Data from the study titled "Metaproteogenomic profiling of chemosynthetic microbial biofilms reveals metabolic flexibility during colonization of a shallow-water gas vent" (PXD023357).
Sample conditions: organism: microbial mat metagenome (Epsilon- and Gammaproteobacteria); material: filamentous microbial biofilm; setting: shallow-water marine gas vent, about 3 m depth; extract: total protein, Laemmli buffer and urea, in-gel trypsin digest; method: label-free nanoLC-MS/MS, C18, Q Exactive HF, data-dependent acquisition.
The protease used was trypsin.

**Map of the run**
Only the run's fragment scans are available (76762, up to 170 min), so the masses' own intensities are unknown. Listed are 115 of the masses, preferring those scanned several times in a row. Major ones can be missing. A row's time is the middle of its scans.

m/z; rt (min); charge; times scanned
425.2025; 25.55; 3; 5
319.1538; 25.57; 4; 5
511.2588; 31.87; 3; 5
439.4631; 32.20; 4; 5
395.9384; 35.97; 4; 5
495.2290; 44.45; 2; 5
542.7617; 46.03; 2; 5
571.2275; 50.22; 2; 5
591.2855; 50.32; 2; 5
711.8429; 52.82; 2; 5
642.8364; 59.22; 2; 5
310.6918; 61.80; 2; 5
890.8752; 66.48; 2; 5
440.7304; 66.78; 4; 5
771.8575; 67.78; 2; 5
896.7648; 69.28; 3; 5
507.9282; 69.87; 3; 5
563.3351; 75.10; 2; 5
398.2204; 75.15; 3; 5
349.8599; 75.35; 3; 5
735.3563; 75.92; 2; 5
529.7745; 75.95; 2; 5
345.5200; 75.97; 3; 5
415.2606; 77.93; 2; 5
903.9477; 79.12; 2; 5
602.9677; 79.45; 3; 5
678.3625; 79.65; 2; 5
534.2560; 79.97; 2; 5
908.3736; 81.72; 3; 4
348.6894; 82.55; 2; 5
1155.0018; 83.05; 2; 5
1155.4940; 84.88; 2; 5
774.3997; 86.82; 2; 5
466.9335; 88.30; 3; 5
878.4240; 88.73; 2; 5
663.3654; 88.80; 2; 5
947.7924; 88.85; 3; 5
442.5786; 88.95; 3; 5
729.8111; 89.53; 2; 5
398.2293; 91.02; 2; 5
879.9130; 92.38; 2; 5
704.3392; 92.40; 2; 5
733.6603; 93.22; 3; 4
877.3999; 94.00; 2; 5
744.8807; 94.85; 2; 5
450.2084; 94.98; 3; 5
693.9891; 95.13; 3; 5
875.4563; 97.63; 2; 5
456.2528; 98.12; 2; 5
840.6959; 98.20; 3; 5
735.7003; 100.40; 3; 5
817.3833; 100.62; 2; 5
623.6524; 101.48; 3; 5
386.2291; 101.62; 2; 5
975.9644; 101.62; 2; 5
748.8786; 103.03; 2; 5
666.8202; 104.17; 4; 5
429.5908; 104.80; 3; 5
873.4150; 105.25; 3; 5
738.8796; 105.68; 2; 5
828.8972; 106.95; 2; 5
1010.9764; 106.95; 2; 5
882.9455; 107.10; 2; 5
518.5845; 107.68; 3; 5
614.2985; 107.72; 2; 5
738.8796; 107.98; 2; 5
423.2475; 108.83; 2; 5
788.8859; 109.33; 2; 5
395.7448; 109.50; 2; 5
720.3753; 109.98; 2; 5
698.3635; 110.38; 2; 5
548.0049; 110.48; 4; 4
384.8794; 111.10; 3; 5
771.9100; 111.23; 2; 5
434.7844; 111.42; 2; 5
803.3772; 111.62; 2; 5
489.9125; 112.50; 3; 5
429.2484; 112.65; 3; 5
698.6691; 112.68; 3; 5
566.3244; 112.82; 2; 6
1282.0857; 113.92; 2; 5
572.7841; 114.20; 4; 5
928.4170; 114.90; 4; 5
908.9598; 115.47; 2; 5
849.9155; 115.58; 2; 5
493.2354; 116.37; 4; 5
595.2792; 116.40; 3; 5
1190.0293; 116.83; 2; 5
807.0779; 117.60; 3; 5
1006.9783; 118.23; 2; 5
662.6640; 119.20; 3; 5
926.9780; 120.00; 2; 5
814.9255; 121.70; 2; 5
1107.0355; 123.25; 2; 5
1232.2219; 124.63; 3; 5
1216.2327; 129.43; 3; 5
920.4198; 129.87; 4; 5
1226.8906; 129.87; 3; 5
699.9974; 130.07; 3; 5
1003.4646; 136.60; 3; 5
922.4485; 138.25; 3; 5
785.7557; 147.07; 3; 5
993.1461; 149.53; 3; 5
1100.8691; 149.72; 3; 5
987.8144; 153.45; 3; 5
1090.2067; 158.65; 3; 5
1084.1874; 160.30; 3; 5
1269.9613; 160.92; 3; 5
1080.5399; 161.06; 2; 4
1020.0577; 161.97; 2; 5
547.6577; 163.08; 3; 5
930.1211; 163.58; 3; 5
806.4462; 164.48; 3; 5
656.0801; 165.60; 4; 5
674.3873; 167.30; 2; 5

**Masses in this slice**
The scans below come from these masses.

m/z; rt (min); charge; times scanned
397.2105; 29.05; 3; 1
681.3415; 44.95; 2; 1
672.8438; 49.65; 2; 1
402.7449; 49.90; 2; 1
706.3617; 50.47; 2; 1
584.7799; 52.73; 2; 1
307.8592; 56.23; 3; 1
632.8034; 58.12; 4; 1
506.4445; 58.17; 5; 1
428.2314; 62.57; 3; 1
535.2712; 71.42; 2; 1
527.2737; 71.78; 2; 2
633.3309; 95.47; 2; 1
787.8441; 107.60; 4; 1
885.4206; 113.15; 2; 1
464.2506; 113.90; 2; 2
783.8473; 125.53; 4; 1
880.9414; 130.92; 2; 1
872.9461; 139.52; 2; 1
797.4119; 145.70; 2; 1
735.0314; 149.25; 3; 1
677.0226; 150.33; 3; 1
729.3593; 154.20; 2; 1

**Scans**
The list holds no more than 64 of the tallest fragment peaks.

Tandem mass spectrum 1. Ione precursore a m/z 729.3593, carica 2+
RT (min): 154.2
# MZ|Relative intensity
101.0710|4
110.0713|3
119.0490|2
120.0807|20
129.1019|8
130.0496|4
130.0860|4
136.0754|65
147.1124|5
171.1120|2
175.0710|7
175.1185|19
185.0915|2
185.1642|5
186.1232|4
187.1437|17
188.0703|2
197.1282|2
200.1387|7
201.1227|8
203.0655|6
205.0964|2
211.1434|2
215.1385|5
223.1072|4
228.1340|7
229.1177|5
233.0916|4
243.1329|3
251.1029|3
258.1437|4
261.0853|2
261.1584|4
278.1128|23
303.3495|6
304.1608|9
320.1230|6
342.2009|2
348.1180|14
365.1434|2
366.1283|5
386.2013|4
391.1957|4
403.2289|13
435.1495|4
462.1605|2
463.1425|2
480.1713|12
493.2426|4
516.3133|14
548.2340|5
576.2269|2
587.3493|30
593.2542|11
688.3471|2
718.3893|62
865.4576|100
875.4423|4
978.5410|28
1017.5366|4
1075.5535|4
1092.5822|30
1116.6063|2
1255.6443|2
Match: no peptide assigned

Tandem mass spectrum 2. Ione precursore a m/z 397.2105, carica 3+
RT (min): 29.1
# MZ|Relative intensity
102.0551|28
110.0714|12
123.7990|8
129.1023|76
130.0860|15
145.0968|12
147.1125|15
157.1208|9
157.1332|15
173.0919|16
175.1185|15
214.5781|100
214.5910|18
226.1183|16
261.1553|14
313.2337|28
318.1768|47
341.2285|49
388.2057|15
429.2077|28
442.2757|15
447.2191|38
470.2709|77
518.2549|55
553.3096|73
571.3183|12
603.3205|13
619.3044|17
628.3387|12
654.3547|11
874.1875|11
Match: RAIETTAEGNK 99%
Peak annotations: 102.0551 is imm E | 129.1023 is y1-H2O | 130.0860 is y1-NH3 | 145.0968 is int. TA-CO | 147.1125 is y1 | 173.0919 is int. TA | 261.1553 is y2 | 313.2337 is a3 | 318.1768 is y3 | 341.2285 is b3 | 429.2077 is y4-H2O | 442.2757 is a4 | 447.2191 is y4 | 470.2709 is b4 | 518.2549 is y5 | 553.3096 is b5-H2O | 571.3183 is b5 | 619.3044 is y6 | 654.3547 is b6-H2O

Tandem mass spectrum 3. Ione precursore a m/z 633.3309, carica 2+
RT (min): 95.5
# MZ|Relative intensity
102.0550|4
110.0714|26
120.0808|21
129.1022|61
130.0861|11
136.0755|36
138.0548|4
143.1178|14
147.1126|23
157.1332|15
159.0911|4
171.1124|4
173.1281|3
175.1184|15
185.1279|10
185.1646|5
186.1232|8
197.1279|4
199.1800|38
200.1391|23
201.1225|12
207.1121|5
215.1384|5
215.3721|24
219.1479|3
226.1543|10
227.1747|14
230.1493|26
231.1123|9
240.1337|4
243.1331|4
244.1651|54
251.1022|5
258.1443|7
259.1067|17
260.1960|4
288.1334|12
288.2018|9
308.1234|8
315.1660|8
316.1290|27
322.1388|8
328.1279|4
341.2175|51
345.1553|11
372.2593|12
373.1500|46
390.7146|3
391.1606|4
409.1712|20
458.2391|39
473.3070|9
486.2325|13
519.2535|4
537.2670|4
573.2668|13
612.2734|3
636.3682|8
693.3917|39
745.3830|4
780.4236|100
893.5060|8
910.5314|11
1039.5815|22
Match: [-17.0265]-QFGGLSGYTKPK 75%; alternatively [-17.0265]-QFGGISGYTKPK 25%
Peak annotations (first sequence): 120.0808 is imm F | 129.1022 is y1-H2O | 130.0861 is y1-NH3 | 136.0755 is imm Y | 143.1178 is int. GL-CO | 147.1126 is y1 | 171.1124 is int. GL | 173.1281 is int. LS-CO | 201.1225 is int. LS | 226.1543 is y2-H2O | 230.1493 is int. TK | 231.1123 is a2 | 240.1337 is int. GLS-H2O | 244.1651 is y2 | 258.1443 is int. GLS | 259.1067 is b2 | 288.1334 is a3 | 308.1234 is int. SGY | 315.1660 is int. GGLS | 316.1290 is b3 | 322.1388 is int. GYT | 345.1553 is a4 | 372.2593 is y3 | 373.1500 is b4 | 390.7146 is y7++ | 409.1712 is int. SGYT | 458.2391 is a5 | 473.3070 is y4 | 486.2325 is b5 | 573.2668 is b6 | 612.2734 is b7-H2O | 636.3682 is y5 | 693.3917 is y6 | 780.4236 is y7 | 893.5060 is y8

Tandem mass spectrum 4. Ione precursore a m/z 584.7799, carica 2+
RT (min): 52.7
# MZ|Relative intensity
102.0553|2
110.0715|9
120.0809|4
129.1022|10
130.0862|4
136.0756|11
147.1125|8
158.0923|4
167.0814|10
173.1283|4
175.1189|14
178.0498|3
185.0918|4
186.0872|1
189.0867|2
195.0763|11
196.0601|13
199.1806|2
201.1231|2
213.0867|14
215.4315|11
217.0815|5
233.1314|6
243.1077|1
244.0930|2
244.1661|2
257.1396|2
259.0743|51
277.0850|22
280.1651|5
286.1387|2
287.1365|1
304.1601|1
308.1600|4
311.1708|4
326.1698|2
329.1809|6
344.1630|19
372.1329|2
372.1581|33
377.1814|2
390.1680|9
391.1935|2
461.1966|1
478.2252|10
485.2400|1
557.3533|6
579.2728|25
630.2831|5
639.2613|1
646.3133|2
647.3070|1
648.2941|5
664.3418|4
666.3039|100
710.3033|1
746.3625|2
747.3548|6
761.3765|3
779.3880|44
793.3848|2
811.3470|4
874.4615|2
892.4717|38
Match: EM[+15.9949]LLSTSSER 99%
Peak annotations: 102.0553 is a1 | 158.0923 is y1-NH3 | 173.1283 is int. LS-CO | 175.1189 is y1 | 189.0867 is int. ST | 201.1231 is int. LS | 213.0867 is b2-CH4SO | 217.0815 is int. SE | 259.0743 is b2-H2O | 277.0850 is b2 | 287.1365 is y2-NH3 | 304.1601 is y2 | 326.1698 is b3-CH4SO | 372.1581 is b3-H2O | 390.1680 is b3 | 391.1935 is y3 | 461.1966 is y4-NH3 | 478.2252 is y4 | 485.2400 is b4-H2O | 579.2728 is y5 | 648.2941 is y6-H2O | 666.3039 is y6 | 761.3765 is y7-H2O | 779.3880 is y7 | 874.4615 is y8-H2O | 892.4717 is y8

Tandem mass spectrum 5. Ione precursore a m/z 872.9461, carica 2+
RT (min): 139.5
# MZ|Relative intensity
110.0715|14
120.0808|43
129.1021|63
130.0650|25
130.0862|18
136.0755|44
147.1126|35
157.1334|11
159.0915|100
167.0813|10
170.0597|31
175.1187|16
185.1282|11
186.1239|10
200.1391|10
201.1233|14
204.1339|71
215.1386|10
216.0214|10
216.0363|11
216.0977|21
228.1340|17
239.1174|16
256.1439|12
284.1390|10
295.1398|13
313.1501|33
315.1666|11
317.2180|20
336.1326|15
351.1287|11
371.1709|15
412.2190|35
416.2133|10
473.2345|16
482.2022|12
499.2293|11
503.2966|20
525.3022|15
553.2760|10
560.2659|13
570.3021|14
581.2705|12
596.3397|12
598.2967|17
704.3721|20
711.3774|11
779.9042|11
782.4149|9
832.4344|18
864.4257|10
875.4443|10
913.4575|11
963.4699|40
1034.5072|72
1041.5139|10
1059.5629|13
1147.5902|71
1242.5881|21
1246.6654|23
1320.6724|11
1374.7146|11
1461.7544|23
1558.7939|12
Match: WPSQVLAMQSNWIGK 99%
Peak annotations: 129.1021 is y1-H2O | 130.0862 is y1-NH3 | 147.1126 is y1 | 157.1334 is int. LA-CO | 159.0915 is imm W | 185.1282 is int. LA | 186.1239 is y2-H2O | 200.1391 is int. QV-CO | 204.1339 is y2 | 216.0977 is int. SQ | 228.1340 is int. QV | 256.1439 is a2 | 284.1390 is b2 | 295.1398 is int. PSQ-H2O | 313.1501 is int. PSQ | 315.1666 is int. SQV | 317.2180 is y3 | 371.1709 is b3 | 412.2190 is int. PSQV | 473.2345 is y8-H2O++ | 482.2022 is b4-NH3 | 499.2293 is b4 | 503.2966 is y4 | 525.3022 is int. PSQVL | 570.3021 is a5 | 581.2705 is b5-NH3 | 596.3397 is int. PSQVLA | 598.2967 is b5 | 704.3721 is y6 | 711.3774 is b6 | 779.9042 is y14++ | 782.4149 is b7 | 832.4344 is y7 | 864.4257 is precursor-NH3++ | 913.4575 is b8 | 963.4699 is y8 | 1034.5072 is y9 | 1041.5139 is b9 | 1147.5902 is y10 | 1242.5881 is b11 | 1246.6654 is y11 | 1374.7146 is y12 | 1461.7544 is y13 | 1558.7939 is y14

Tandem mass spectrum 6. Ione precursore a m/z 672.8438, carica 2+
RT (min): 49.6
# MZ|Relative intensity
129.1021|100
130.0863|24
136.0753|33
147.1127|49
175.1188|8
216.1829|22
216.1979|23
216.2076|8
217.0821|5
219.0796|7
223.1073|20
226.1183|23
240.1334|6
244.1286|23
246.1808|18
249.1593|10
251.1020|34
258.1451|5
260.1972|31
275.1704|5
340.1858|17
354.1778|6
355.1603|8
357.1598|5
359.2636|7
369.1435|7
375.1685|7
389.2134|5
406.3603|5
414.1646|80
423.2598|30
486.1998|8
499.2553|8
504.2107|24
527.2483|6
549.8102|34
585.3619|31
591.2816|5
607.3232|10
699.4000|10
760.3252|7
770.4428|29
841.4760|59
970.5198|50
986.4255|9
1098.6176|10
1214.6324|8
Match: MDKEAANPELVK 99%
Peak annotations: 129.1021 is y1-H2O | 130.0863 is y1-NH3 | 147.1127 is y1 | 219.0796 is a2 | 240.1334 is int. KE-H2O | 244.1286 is int. DK | 246.1808 is y2 | 258.1451 is int. KE | 340.1858 is int. PEL | 354.1778 is int. AANP | 357.1598 is b3-H2O | 359.2636 is y3 | 375.1685 is b3 | 486.1998 is b4-H2O | 504.2107 is b4 | 549.8102 is y10++ | 585.3619 is y5 | 591.2816 is b11-NH3++ | 607.3232 is y11++ | 699.4000 is y6 | 760.3252 is b7 | 770.4428 is y7 | 841.4760 is y8 | 970.5198 is y9 | 986.4255 is b9 | 1098.6176 is y10

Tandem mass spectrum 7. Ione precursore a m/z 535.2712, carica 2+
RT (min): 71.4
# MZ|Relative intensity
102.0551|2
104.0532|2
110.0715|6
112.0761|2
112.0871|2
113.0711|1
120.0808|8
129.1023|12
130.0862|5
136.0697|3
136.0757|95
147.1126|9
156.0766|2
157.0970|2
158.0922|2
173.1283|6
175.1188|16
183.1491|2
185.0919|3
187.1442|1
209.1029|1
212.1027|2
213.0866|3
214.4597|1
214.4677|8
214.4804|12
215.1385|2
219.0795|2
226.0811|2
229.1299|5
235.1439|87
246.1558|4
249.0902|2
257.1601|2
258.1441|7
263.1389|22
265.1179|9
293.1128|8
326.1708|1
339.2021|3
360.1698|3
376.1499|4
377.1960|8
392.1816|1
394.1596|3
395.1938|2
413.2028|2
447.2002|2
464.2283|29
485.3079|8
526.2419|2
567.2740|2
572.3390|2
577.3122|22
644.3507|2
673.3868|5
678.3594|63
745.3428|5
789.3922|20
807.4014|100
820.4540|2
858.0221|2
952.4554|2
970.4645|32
Match: VYETISMAR 90%
Peak annotations: 102.0551 is imm E | 104.0532 is imm M | 112.0871 is imm R-NH3 | 136.0757 is imm Y | 158.0922 is y1-NH3 | 175.1188 is y1 | 187.1442 is int. TI-CO | 215.1385 is int. TI | 219.0795 is int. SM | 229.1299 is y2-NH3 | 235.1439 is a2 | 246.1558 is y2 | 263.1389 is b2 | 265.1179 is int. YE-CO | 293.1128 is int. YE | 360.1698 is y3-NH3 | 376.1499 is int. YET-H2O | 377.1960 is y3 | 392.1816 is b3 | 394.1596 is int. YET | 447.2002 is y4-NH3 | 464.2283 is y4 | 577.3122 is y5 | 678.3594 is y6 | 789.3922 is y7-H2O | 807.4014 is y7 | 952.4554 is y8-H2O | 970.4645 is y8

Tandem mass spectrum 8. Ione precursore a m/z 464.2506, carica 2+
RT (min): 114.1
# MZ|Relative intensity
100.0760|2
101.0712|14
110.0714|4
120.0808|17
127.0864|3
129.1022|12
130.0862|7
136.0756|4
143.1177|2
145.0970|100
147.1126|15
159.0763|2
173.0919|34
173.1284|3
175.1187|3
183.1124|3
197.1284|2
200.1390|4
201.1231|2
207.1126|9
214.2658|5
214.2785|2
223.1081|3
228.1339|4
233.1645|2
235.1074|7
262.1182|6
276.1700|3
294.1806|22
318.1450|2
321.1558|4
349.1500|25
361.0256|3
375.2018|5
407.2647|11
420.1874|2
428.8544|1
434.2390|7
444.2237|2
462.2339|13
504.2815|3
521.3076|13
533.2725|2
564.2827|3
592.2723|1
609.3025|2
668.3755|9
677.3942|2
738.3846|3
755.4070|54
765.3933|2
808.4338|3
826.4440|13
Match: TASFNLFK 99%
Peak annotations: 120.0808 is imm F | 129.1022 is y1-H2O | 130.0862 is y1-NH3 | 145.0970 is a2 | 147.1126 is y1 | 159.0763 is int. AS | 173.0919 is b2 | 200.1390 is int. NL-CO | 207.1126 is int. SF-CO | 228.1339 is int. NL | 235.1074 is int. SF | 262.1182 is int. FN | 276.1700 is y2-H2O | 294.1806 is y2 | 349.1500 is int. SFN | 375.2018 is int. FNL | 407.2647 is y3 | 420.1874 is int. ASFN | 462.2339 is int. SFNL | 504.2815 is y4-NH3 | 521.3076 is y4 | 668.3755 is y5 | 738.3846 is y6-NH3 | 755.4070 is y6 | 808.4338 is y7-H2O | 826.4440 is y7

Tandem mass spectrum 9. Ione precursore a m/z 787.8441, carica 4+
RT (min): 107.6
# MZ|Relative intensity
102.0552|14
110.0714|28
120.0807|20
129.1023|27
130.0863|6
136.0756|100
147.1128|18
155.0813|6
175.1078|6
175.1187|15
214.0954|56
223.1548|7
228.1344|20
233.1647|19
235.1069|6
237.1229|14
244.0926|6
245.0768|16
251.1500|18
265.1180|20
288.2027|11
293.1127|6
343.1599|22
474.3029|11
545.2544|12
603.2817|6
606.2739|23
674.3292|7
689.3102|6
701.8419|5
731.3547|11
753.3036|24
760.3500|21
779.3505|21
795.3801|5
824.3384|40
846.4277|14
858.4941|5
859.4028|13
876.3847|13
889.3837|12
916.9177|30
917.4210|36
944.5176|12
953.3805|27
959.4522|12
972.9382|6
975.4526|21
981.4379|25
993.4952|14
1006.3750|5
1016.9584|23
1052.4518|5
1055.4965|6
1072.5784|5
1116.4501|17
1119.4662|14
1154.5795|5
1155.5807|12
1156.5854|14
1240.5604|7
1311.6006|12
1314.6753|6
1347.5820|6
Match: FIEHFSDVKIEDEGADEAYEAM[+15.9949]SNEEK 99%
Peak annotations: 102.0552 is imm E | 110.0714 is imm H | 120.0807 is imm F | 129.1023 is y1-H2O | 130.0863 is y1-NH3 | 136.0756 is imm Y | 147.1128 is y1 | 233.1647 is a2 | 235.1069 is int. FS | 244.0926 is int. NE | 245.0768 is int. ED | 265.1180 is int. YE-CO | 293.1127 is int. YE | 606.2739 is y5 | 674.3292 is b5 | 689.3102 is y6-CH4SO | 753.3036 is y6 | 760.3500 is y7-CH4SO | 795.3801 is b13++ | 824.3384 is y7 | 859.4028 is b15++ | 876.3847 is b7 | 889.3837 is y8-CH4SO | 916.9177 is b16++ | 917.4210 is b16++ iso1 | 953.3805 is y8 | 972.9382 is b17-NH3++ | 975.4526 is b8 | 981.4379 is b17++ | 1016.9584 is b18++ | 1052.4518 is y9-CH4SO | 1116.4501 is y9

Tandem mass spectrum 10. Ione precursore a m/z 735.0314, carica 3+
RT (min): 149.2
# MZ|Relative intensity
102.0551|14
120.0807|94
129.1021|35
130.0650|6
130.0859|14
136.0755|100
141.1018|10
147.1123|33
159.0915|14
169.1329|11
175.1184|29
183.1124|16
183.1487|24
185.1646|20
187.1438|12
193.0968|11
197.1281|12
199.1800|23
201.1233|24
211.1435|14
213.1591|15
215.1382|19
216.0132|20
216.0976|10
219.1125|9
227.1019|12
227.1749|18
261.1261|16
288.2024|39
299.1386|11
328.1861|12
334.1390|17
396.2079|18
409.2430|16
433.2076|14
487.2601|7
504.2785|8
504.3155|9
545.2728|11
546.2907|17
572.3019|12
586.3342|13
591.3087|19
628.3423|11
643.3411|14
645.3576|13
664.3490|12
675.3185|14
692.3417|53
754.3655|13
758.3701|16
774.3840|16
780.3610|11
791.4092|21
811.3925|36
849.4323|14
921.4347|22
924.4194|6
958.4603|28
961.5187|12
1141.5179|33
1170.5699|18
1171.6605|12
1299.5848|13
Match: IM[+15.9949]LGNFVLSAGYYDAYYVK 99%
Peak annotations: 120.0807 is imm F | 129.1021 is y1-H2O | 130.0859 is y1-NH3 | 136.0755 is imm Y | 147.1123 is y1 | 197.1281 is b2-CH4SO | 216.0976 is int. SAG | 261.1261 is b2 | 409.2430 is y3 | 545.2728 is b5 | 572.3019 is y4 | 628.3423 is b6-CH4SO | 643.3411 is y5 | 664.3490 is a6 | 675.3185 is b6-NH3 | 692.3417 is b6 | 758.3701 is y6 | 774.3840 is b7-NH3 | 791.4092 is b7 | 921.4347 is y7 | 1141.5179 is y9 | 1299.5848 is y11

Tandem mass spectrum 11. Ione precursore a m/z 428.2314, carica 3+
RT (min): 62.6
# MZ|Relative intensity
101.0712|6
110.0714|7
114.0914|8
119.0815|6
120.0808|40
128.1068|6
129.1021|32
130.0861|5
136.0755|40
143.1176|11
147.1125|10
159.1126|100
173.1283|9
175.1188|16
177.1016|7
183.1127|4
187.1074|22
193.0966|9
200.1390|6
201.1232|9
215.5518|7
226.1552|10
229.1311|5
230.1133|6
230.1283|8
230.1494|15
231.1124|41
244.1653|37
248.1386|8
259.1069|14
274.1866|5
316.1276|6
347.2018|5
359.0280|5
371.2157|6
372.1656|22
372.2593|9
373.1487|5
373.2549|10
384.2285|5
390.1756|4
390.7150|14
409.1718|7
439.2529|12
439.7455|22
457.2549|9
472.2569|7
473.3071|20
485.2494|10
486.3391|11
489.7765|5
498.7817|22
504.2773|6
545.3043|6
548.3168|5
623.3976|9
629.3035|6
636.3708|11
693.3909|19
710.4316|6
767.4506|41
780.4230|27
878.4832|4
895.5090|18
Match: QFGGLSGYTKPK 75%; alternatively QFGGISGYTKPK 25%
Peak annotations (first sequence): 101.0712 is a1 | 120.0808 is imm F | 129.1021 is y1-H2O | 130.0861 is y1-NH3 | 136.0755 is imm Y | 147.1125 is y1 | 226.1552 is y2-H2O | 244.1653 is y2 | 248.1386 is a2 | 259.1069 is b2-NH3 | 316.1276 is b3-NH3 | 347.2018 is y6++ | 372.1656 is b4-H2O | 372.2593 is y3 | 373.1487 is b4-NH3 | 390.1756 is b4 | 390.7150 is y7++ | 409.1718 is int. SGYT | 473.3071 is y4 | 485.2494 is b5-H2O | 504.2773 is y10++ | 629.3035 is b7-H2O | 636.3708 is y5 | 693.3909 is y6 | 780.4230 is y7

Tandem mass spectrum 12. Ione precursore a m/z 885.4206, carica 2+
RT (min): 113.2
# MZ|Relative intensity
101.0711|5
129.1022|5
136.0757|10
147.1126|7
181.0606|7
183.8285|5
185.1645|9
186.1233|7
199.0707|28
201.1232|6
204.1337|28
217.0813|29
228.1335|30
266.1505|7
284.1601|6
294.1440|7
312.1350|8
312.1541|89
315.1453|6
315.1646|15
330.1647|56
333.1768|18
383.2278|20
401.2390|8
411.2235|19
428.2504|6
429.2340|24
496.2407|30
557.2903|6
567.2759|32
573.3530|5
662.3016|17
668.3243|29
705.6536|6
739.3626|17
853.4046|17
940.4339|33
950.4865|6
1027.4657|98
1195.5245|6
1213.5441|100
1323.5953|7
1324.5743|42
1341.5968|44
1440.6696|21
Match: ESLVQWSSNATAYEGK 99%
Peak annotations: 101.0711 is imm Q | 129.1022 is y1-H2O | 136.0757 is imm Y | 147.1126 is y1 | 186.1233 is y2-H2O | 199.0707 is b2-H2O | 201.1232 is int. SL | 204.1337 is y2 | 217.0813 is b2 | 228.1335 is int. VQ | 312.1541 is b3-H2O | 315.1453 is int. QW | 315.1646 is y3-H2O | 330.1647 is b3 | 333.1768 is y3 | 401.2390 is a4 | 411.2235 is b4-H2O | 428.2504 is int. SLVQ | 429.2340 is b4 | 496.2407 is y4 | 557.2903 is b5 | 567.2759 is y5 | 662.3016 is y12-H2O++ | 668.3243 is y6 | 739.3626 is y7 | 853.4046 is y8 | 940.4339 is y9 | 1027.4657 is y10 | 1195.5245 is y11-H2O | 1213.5441 is y11 | 1323.5953 is y12-H2O | 1324.5743 is y12-NH3 | 1341.5968 is y12 | 1440.6696 is y13

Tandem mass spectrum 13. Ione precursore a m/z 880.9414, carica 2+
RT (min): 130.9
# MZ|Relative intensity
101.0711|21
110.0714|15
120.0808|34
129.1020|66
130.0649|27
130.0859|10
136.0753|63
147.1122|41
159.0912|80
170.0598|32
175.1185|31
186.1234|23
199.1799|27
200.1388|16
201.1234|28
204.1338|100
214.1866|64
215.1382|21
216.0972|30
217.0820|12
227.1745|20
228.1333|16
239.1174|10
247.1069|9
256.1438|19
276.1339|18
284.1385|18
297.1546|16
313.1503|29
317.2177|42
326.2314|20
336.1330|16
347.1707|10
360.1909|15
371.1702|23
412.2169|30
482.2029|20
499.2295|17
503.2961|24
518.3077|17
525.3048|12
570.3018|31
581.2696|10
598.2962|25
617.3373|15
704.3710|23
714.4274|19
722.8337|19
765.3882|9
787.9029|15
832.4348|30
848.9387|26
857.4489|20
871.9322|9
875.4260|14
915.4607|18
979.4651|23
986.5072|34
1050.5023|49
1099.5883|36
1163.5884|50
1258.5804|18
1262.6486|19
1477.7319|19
Compared with scan 5, the neutral mass is about 15.99 Da heavier. The peaks in common include that scan's b4, b5, y1, y2, y3, y4, y6 and y7. Shifted by that mass: scan 5's b11 to 1258.5804, y8 to 979.4651, y9 to 1050.5023, y10 to 1163.5884, y11 to 1262.6486.
Match: WPSQVLAM[+15.9949]QSNWIGK 99%
Peak annotations: 101.0711 is imm Q | 129.1020 is y1-H2O | 130.0859 is y1-NH3 | 147.1122 is y1 | 159.0912 is imm W | 186.1234 is y2-H2O | 200.1388 is int. QV-CO | 204.1338 is y2 | 216.0972 is int. SQ | 228.1333 is int. QV | 256.1438 is a2 | 284.1385 is b2 | 313.1503 is int. PSQ | 317.2177 is y3 | 371.1702 is b3 | 412.2169 is int. PSQV | 482.2029 is b4-NH3 | 499.2295 is b4 | 503.2961 is y4 | 525.3048 is int. PSQVL | 570.3018 is a5 | 581.2696 is b5-NH3 | 598.2962 is b5 | 617.3373 is y5 | 704.3710 is y6 | 765.3882 is b7-NH3 | 787.9029 is y14++ | 832.4348 is y7 | 848.9387 is precursor-CH4SO++ | 871.9322 is precursor-H2O++ | 915.4607 is y8-CH4SO | 979.4651 is y8 | 986.5072 is y9-CH4SO | 1050.5023 is y9 | 1099.5883 is y10-CH4SO | 1163.5884 is y10 | 1258.5804 is b11 | 1262.6486 is y11 | 1477.7319 is y13

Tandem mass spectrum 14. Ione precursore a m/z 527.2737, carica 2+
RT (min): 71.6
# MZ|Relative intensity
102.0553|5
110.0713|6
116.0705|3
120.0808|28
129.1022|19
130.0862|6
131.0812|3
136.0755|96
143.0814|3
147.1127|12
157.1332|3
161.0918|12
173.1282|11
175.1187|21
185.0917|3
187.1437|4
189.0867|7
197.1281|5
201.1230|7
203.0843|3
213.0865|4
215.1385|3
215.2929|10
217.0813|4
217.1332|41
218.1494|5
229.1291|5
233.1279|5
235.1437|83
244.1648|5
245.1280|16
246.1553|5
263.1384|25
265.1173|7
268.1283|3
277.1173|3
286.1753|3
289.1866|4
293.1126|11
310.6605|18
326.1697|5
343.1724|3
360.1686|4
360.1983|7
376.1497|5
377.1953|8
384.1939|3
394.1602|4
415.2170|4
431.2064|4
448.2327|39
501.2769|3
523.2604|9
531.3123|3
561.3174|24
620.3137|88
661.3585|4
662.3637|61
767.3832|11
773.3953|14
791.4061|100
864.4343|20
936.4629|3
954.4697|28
Match: VYETIAMAR 99%
Peak annotations: 102.0553 is imm E | 136.0755 is imm Y | 175.1187 is y1 | 187.1437 is int. TI-CO | 197.1281 is int. TI-H2O | 203.0843 is int. AM | 215.1385 is int. TI | 229.1291 is y2-NH3 | 235.1437 is a2 | 245.1280 is b2-H2O | 246.1553 is y2 | 263.1384 is b2 | 265.1173 is int. YE-CO | 286.1753 is int. TIA | 293.1126 is int. YE | 360.1686 is y3-NH3 | 376.1497 is int. YET-H2O | 377.1953 is y3 | 394.1602 is int. YET | 415.2170 is int. ETIA | 431.2064 is y4-NH3 | 448.2327 is y4 | 561.3174 is y5 | 662.3637 is y6 | 773.3953 is y7-H2O | 791.4061 is y7 | 936.4629 is y8-H2O | 954.4697 is y8

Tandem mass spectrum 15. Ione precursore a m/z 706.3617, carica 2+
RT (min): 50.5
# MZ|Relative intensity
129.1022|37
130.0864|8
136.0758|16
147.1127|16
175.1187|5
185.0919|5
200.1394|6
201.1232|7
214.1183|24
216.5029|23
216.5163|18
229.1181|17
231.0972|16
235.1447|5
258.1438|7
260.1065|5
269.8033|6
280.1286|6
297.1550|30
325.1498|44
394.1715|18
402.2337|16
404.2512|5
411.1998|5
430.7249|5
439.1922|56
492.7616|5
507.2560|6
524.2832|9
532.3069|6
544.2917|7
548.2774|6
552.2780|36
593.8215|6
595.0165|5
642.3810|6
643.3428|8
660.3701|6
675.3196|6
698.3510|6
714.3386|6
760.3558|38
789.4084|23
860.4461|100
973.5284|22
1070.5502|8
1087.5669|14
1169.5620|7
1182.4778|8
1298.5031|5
Match: [-17.0265]-QNVNIAEQQKEK 99%
Peak annotations: 129.1022 is y1-H2O | 130.0864 is y1-NH3 | 147.1127 is y1 | 214.1183 is int. NV | 258.1438 is y2-H2O | 297.1550 is a3 | 325.1498 is b3 | 404.2512 is y3 | 411.1998 is a4 | 430.7249 is y7++ | 439.1922 is b4 | 524.2832 is a5 | 532.3069 is y4 | 544.2917 is y9++ | 552.2780 is b5 | 593.8215 is y10++ | 643.3428 is y5-NH3 | 660.3701 is y5 | 789.4084 is y6 | 860.4461 is y7 | 973.5284 is y8 | 1070.5502 is y9-NH3 | 1087.5669 is y9

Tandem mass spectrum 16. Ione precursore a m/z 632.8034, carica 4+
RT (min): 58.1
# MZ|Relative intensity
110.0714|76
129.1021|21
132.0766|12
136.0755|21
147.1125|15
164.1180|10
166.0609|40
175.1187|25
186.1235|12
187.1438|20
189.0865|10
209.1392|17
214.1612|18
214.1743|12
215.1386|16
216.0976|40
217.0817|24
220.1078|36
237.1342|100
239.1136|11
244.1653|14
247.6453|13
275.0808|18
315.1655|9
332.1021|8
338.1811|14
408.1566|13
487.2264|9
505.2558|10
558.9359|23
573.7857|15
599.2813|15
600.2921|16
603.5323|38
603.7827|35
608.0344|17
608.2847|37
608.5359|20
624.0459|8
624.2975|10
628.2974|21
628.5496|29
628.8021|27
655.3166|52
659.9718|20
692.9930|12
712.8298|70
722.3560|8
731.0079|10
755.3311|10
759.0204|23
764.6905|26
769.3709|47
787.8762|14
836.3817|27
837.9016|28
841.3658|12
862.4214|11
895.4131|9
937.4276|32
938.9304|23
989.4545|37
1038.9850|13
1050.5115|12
Match: VHTNVTSDHLDYHGTVEEYRR 99%
Peak annotations: 110.0714 is imm H | 136.0755 is imm Y | 175.1187 is y1 | 189.0865 is int. TS | 209.1392 is a2 | 216.0976 is int. TN | 237.1342 is b2 | 239.1136 is int. HT | 247.6453 is y3++ | 315.1655 is int. TNV | 338.1811 is b3 | 487.2264 is b9-H2O++ | 505.2558 is y8++ | 558.9359 is y13+++ | 573.7857 is y9++ | 608.0344 is y20++++ | 608.2847 is y20++++ iso1 | 608.5359 is y20++++ iso2 | 628.2974 is precursor-H2O++++ | 628.5496 is precursor-NH3++++ | 628.8021 is precursor-NH3++++ iso1 | 655.3166 is y10++ | 659.9718 is y16+++ | 692.9930 is y17+++ | 712.8298 is y11++ | 731.0079 is y18+++ | 764.6905 is y19+++ | 769.3709 is y12++ | 836.3817 is b8-H2O | 837.9016 is y13++ | 895.4131 is y14++ | 938.9304 is y15++ | 989.4545 is y16++ | 1038.9850 is y17++

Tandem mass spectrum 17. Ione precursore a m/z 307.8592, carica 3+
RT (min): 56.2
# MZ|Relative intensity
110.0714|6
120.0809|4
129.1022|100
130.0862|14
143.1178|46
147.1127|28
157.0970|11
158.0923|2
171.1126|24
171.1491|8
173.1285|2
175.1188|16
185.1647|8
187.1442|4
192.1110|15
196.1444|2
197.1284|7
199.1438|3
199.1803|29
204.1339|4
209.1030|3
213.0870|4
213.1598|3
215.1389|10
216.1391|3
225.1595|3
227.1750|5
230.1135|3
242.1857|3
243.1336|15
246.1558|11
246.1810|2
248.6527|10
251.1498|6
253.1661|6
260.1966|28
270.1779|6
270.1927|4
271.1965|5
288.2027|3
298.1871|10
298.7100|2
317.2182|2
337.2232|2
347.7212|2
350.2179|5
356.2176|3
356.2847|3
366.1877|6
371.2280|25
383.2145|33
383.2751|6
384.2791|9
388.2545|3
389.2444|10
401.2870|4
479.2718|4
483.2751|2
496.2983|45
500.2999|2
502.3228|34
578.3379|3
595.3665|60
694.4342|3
Match: GVAVVIHAR 75%; alternatively GVAVVLHAR 25%
Peak annotations (first sequence): 110.0714 is imm H | 129.1022 is a2 | 143.1178 is int. VA-CO | 157.0970 is b2 | 158.0923 is y1-NH3 | 171.1126 is int. VA | 171.1491 is int. VV-CO | 175.1188 is y1 | 185.1647 is int. VI-CO | 192.1110 is y3++ | 199.1438 is int. VV | 209.1030 is int. HA | 213.1598 is int. VI | 246.1558 is y2 | 248.6527 is y4++ | 251.1498 is int. IH | 298.1871 is y5++ | 347.7212 is y6++ | 350.2179 is int. VIH | 366.1877 is y3-NH3 | 383.2145 is y3 | 479.2718 is y4-NH3 | 496.2983 is y4 | 578.3379 is y5-NH3 | 595.3665 is y5 | 694.4342 is y6

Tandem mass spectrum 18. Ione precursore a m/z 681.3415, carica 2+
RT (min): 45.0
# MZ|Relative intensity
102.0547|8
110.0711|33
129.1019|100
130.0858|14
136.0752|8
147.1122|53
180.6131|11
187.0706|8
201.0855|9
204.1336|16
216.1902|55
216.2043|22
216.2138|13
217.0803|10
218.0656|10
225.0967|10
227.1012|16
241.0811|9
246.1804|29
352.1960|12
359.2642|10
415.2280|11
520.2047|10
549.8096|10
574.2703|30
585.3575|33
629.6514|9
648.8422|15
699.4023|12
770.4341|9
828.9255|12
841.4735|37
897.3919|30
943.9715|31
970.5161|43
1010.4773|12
Match: M[+15.9949]DKEAANPELVK at M+1 99%
Peak annotations: 102.0547 is imm E | 129.1019 is y1-H2O | 130.0858 is y1-NH3 | 147.1122 is y1 | 246.1804 is y2 | 359.2642 is y3 | 520.2047 is b4 | 549.8096 is y10++ | 585.3575 is y5 | 648.8422 is precursor-CH4SO++ | 699.4023 is y6 | 770.4341 is y7 | 841.4735 is y8 | 970.5161 is y9

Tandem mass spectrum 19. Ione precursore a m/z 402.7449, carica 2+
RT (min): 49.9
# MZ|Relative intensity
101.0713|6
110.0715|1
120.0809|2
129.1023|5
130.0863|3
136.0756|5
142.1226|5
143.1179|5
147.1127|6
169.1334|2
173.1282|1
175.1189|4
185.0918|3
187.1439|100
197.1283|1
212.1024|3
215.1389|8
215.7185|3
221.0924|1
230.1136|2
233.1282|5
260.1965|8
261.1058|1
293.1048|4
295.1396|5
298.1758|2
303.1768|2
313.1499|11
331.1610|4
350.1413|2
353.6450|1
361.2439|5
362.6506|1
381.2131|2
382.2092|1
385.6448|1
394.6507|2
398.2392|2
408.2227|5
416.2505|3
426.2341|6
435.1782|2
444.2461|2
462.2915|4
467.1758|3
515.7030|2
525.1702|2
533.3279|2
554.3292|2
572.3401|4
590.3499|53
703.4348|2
Match: TIGATTLK 99%
Peak annotations: 129.1023 is y1-H2O | 130.0863 is y1-NH3 | 147.1127 is y1 | 187.1439 is a2 | 197.1283 is b2-H2O | 212.1024 is int. GAT-H2O | 215.1389 is b2 | 230.1136 is int. GAT | 260.1965 is y2 | 331.1610 is int. GATT | 361.2439 is y3 | 416.2505 is a5 | 426.2341 is b5-H2O | 444.2461 is b5 | 462.2915 is y4 | 533.3279 is y5 | 572.3401 is y6-H2O | 590.3499 is y6 | 703.4348 is y7

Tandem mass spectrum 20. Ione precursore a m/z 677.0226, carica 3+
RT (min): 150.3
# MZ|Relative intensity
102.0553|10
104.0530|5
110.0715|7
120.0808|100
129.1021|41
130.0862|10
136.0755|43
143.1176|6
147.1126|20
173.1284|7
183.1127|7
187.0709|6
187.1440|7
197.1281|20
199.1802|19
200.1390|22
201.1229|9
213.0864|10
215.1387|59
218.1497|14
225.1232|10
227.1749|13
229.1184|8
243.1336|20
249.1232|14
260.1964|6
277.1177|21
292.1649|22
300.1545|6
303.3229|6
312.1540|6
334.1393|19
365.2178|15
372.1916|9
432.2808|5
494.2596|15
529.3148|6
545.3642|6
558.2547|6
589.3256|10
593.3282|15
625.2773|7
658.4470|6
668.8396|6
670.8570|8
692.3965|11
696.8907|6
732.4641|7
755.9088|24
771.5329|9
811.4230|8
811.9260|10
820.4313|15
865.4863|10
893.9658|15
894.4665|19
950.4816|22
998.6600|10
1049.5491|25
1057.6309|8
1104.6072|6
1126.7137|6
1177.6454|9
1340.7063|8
Match: ELFEGIYKVEEVVEFAK 99%
Peak annotations: 102.0553 is a1 | 120.0808 is imm F | 129.1021 is y1-H2O | 130.0862 is y1-NH3 | 136.0755 is imm Y | 147.1126 is y1 | 183.1127 is y3++ | 187.0709 is int. EG | 200.1390 is y2-H2O | 201.1229 is y2-NH3 | 215.1387 is a2 | 218.1497 is y2 | 225.1232 is b2-H2O | 229.1184 is int. VE | 243.1336 is b2 | 249.1232 is int. FE-CO | 277.1177 is int. FE | 292.1649 is int. YK | 300.1545 is int. EGI | 334.1393 is int. FEG | 365.2178 is y3 | 372.1916 is b3-H2O | 494.2596 is y4 | 558.2547 is b5-H2O | 589.3256 is y10++ | 593.3282 is y5 | 670.8570 is y11++ | 692.3965 is y6 | 755.9088 is y13++ | 811.4230 is y14-H2O++ | 811.9260 is y14-NH3++ | 820.4313 is y14++ | 893.9658 is y15++ | 894.4665 is y15++ iso1 | 950.4816 is y8 | 1049.5491 is y9 | 1177.6454 is y10 | 1340.7063 is y11

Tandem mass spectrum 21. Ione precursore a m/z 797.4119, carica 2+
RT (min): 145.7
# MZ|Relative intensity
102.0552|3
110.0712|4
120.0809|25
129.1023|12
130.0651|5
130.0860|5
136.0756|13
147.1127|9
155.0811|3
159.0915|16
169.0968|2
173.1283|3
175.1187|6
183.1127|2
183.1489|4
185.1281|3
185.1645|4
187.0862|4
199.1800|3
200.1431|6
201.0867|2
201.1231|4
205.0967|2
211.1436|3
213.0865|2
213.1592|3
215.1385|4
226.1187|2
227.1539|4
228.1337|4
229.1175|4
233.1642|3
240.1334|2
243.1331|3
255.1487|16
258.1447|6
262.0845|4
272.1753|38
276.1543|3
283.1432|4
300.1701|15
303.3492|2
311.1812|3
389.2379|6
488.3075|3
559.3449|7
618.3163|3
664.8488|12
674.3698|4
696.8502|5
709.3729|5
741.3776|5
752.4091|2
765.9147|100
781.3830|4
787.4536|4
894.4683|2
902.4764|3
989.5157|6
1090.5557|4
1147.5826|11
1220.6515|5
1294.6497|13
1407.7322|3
Match: WLFGTSDIDAVIEK 99%
Peak annotations: 102.0552 is imm E | 120.0809 is imm F | 129.1023 is y1-H2O | 130.0860 is y1-NH3 | 147.1127 is y1 | 159.0915 is imm W | 258.1447 is y2-H2O | 272.1753 is a2 | 276.1543 is y2 | 300.1701 is b2 | 389.2379 is y3 | 488.3075 is y4 | 559.3449 is y5 | 674.3698 is y6 | 787.4536 is y7 | 902.4764 is y8 | 989.5157 is y9 | 1090.5557 is y10 | 1147.5826 is y11 | 1294.6497 is y12 | 1407.7322 is y13

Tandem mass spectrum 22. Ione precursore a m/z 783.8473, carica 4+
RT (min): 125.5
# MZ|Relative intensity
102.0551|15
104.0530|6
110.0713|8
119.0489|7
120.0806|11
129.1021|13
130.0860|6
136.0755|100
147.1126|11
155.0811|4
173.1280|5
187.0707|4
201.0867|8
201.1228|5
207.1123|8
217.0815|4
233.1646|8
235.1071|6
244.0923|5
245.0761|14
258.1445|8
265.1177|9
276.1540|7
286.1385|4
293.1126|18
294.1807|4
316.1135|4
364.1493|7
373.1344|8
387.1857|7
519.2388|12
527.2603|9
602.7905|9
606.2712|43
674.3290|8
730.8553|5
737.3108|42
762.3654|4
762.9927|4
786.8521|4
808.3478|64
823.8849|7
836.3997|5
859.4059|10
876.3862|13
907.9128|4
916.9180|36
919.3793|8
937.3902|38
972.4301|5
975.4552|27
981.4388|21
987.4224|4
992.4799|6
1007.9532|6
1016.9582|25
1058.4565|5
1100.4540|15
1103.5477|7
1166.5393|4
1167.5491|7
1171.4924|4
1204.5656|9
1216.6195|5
Compared with scan 9, this peptide measures about 15.99 Da lighter. Shared peaks include scan 9's b7, b8, b15++, b16++, b17++, b18++, y1 and y5. Shifted by that mass: scan 9's y6 to 737.3108, y7 to 808.3478, y8 to 937.3902, y9 to 1100.4540.
Match: FIEHFSDVKIEDEGADEAYEAMSNEEK 99%
Peak annotations: 102.0551 is imm E | 104.0530 is imm M | 110.0713 is imm H | 120.0806 is imm F | 129.1021 is y1-H2O | 130.0860 is y1-NH3 | 136.0755 is imm Y | 147.1126 is y1 | 187.0707 is int. EG | 201.0867 is int. EA | 207.1123 is int. FS-CO | 217.0815 is int. ED-CO | 233.1646 is a2 | 235.1071 is int. FS | 244.0923 is int. NE | 245.0761 is int. ED | 258.1445 is y2-H2O | 265.1177 is int. YE-CO | 276.1540 is y2 | 293.1126 is int. YE | 316.1135 is int. ADE | 364.1493 is int. EAY | 373.1344 is int. NEE | 387.1857 is y3-H2O | 519.2388 is y4 | 527.2603 is b4 | 606.2712 is y5 | 674.3290 is b5 | 730.8553 is b12++ | 737.3108 is y6 | 808.3478 is y7 | 823.8849 is b14++ | 859.4059 is b15++ | 876.3862 is b7 | 907.9128 is b16-H2O++ | 916.9180 is b16++ | 919.3793 is y8-H2O | 937.3902 is y8 | 972.4301 is b17-H2O++ | 975.4552 is b8 | 981.4388 is b17++ | 1007.9532 is b18-H2O++ | 1016.9582 is b18++ | 1100.4540 is y9 | 1103.5477 is b9 | 1171.4924 is y10

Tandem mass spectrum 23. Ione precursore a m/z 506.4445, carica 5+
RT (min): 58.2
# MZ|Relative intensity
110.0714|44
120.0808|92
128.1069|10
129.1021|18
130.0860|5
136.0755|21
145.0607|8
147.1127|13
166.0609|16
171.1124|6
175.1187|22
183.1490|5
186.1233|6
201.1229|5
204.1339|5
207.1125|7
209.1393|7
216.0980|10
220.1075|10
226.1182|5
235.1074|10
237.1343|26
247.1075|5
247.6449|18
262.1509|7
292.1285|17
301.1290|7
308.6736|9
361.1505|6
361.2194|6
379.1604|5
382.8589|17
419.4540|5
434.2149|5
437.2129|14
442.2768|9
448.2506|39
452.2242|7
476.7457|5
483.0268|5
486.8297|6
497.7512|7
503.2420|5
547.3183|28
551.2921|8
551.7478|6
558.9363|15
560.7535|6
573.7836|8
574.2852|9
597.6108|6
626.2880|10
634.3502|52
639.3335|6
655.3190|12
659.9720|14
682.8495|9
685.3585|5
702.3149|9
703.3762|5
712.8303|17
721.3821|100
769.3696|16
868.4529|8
The same neutral mass as scan 16, at another charge and at about the same time. The peaks in common include that scan's y1, y3++, y9++, y10++, y11++, y12++, y13+++ and y16+++.
Match: VHTNVTSDHLDYHGTVEEYRR 99%
Peak annotations: 110.0714 is imm H | 136.0755 is imm Y | 175.1187 is y1 | 209.1393 is a2 | 237.1343 is b2 | 247.6449 is y3++ | 382.8589 is y9+++ | 434.2149 is b4-H2O | 437.2129 is y10+++ | 452.2242 is b4 | 476.7457 is y7++ | 551.2921 is b5 | 558.9363 is y13+++ | 573.7836 is y9++ | 574.2852 is y9++ iso1 | 626.2880 is y15+++ | 655.3190 is y10++ | 659.9720 is y16+++ | 712.8303 is y11++ | 769.3696 is y12++

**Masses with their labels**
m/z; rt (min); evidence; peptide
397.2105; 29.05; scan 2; RAIETTAEGNK
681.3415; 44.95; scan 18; M[+15.9949]DKEAANPELVK at M+1
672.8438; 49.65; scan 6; MDKEAANPELVK
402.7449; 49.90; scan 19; TIGATTLK
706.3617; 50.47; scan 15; [-17.0265]-QNVNIAEQQKEK
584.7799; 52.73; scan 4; EM[+15.9949]LLSTSSER
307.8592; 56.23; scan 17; GVAVVIHAR (I or L uncertain)
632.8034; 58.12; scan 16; VHTNVTSDHLDYHGTVEEYRR
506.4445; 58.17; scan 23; VHTNVTSDHLDYHGTVEEYRR
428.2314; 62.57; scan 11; QFGGLSGYTKPK (I or L uncertain)
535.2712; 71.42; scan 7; VYETISMAR
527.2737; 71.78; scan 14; VYETIAMAR
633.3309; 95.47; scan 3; [-17.0265]-QFGGLSGYTKPK (I or L uncertain)
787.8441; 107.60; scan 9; FIEHFSDVKIEDEGADEAYEAM[+15.9949]SNEEK
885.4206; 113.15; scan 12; ESLVQWSSNATAYEGK
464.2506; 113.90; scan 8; TASFNLFK
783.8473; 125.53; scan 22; FIEHFSDVKIEDEGADEAYEAMSNEEK
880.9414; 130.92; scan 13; WPSQVLAM[+15.9949]QSNWIGK
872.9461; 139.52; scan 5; WPSQVLAMQSNWIGK
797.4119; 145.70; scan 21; WLFGTSDIDAVIEK
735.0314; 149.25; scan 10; IM[+15.9949]LGNFVLSAGYYDAYYVK
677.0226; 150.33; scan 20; ELFEGIYKVEEVVEFAK
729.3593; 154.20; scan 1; unknown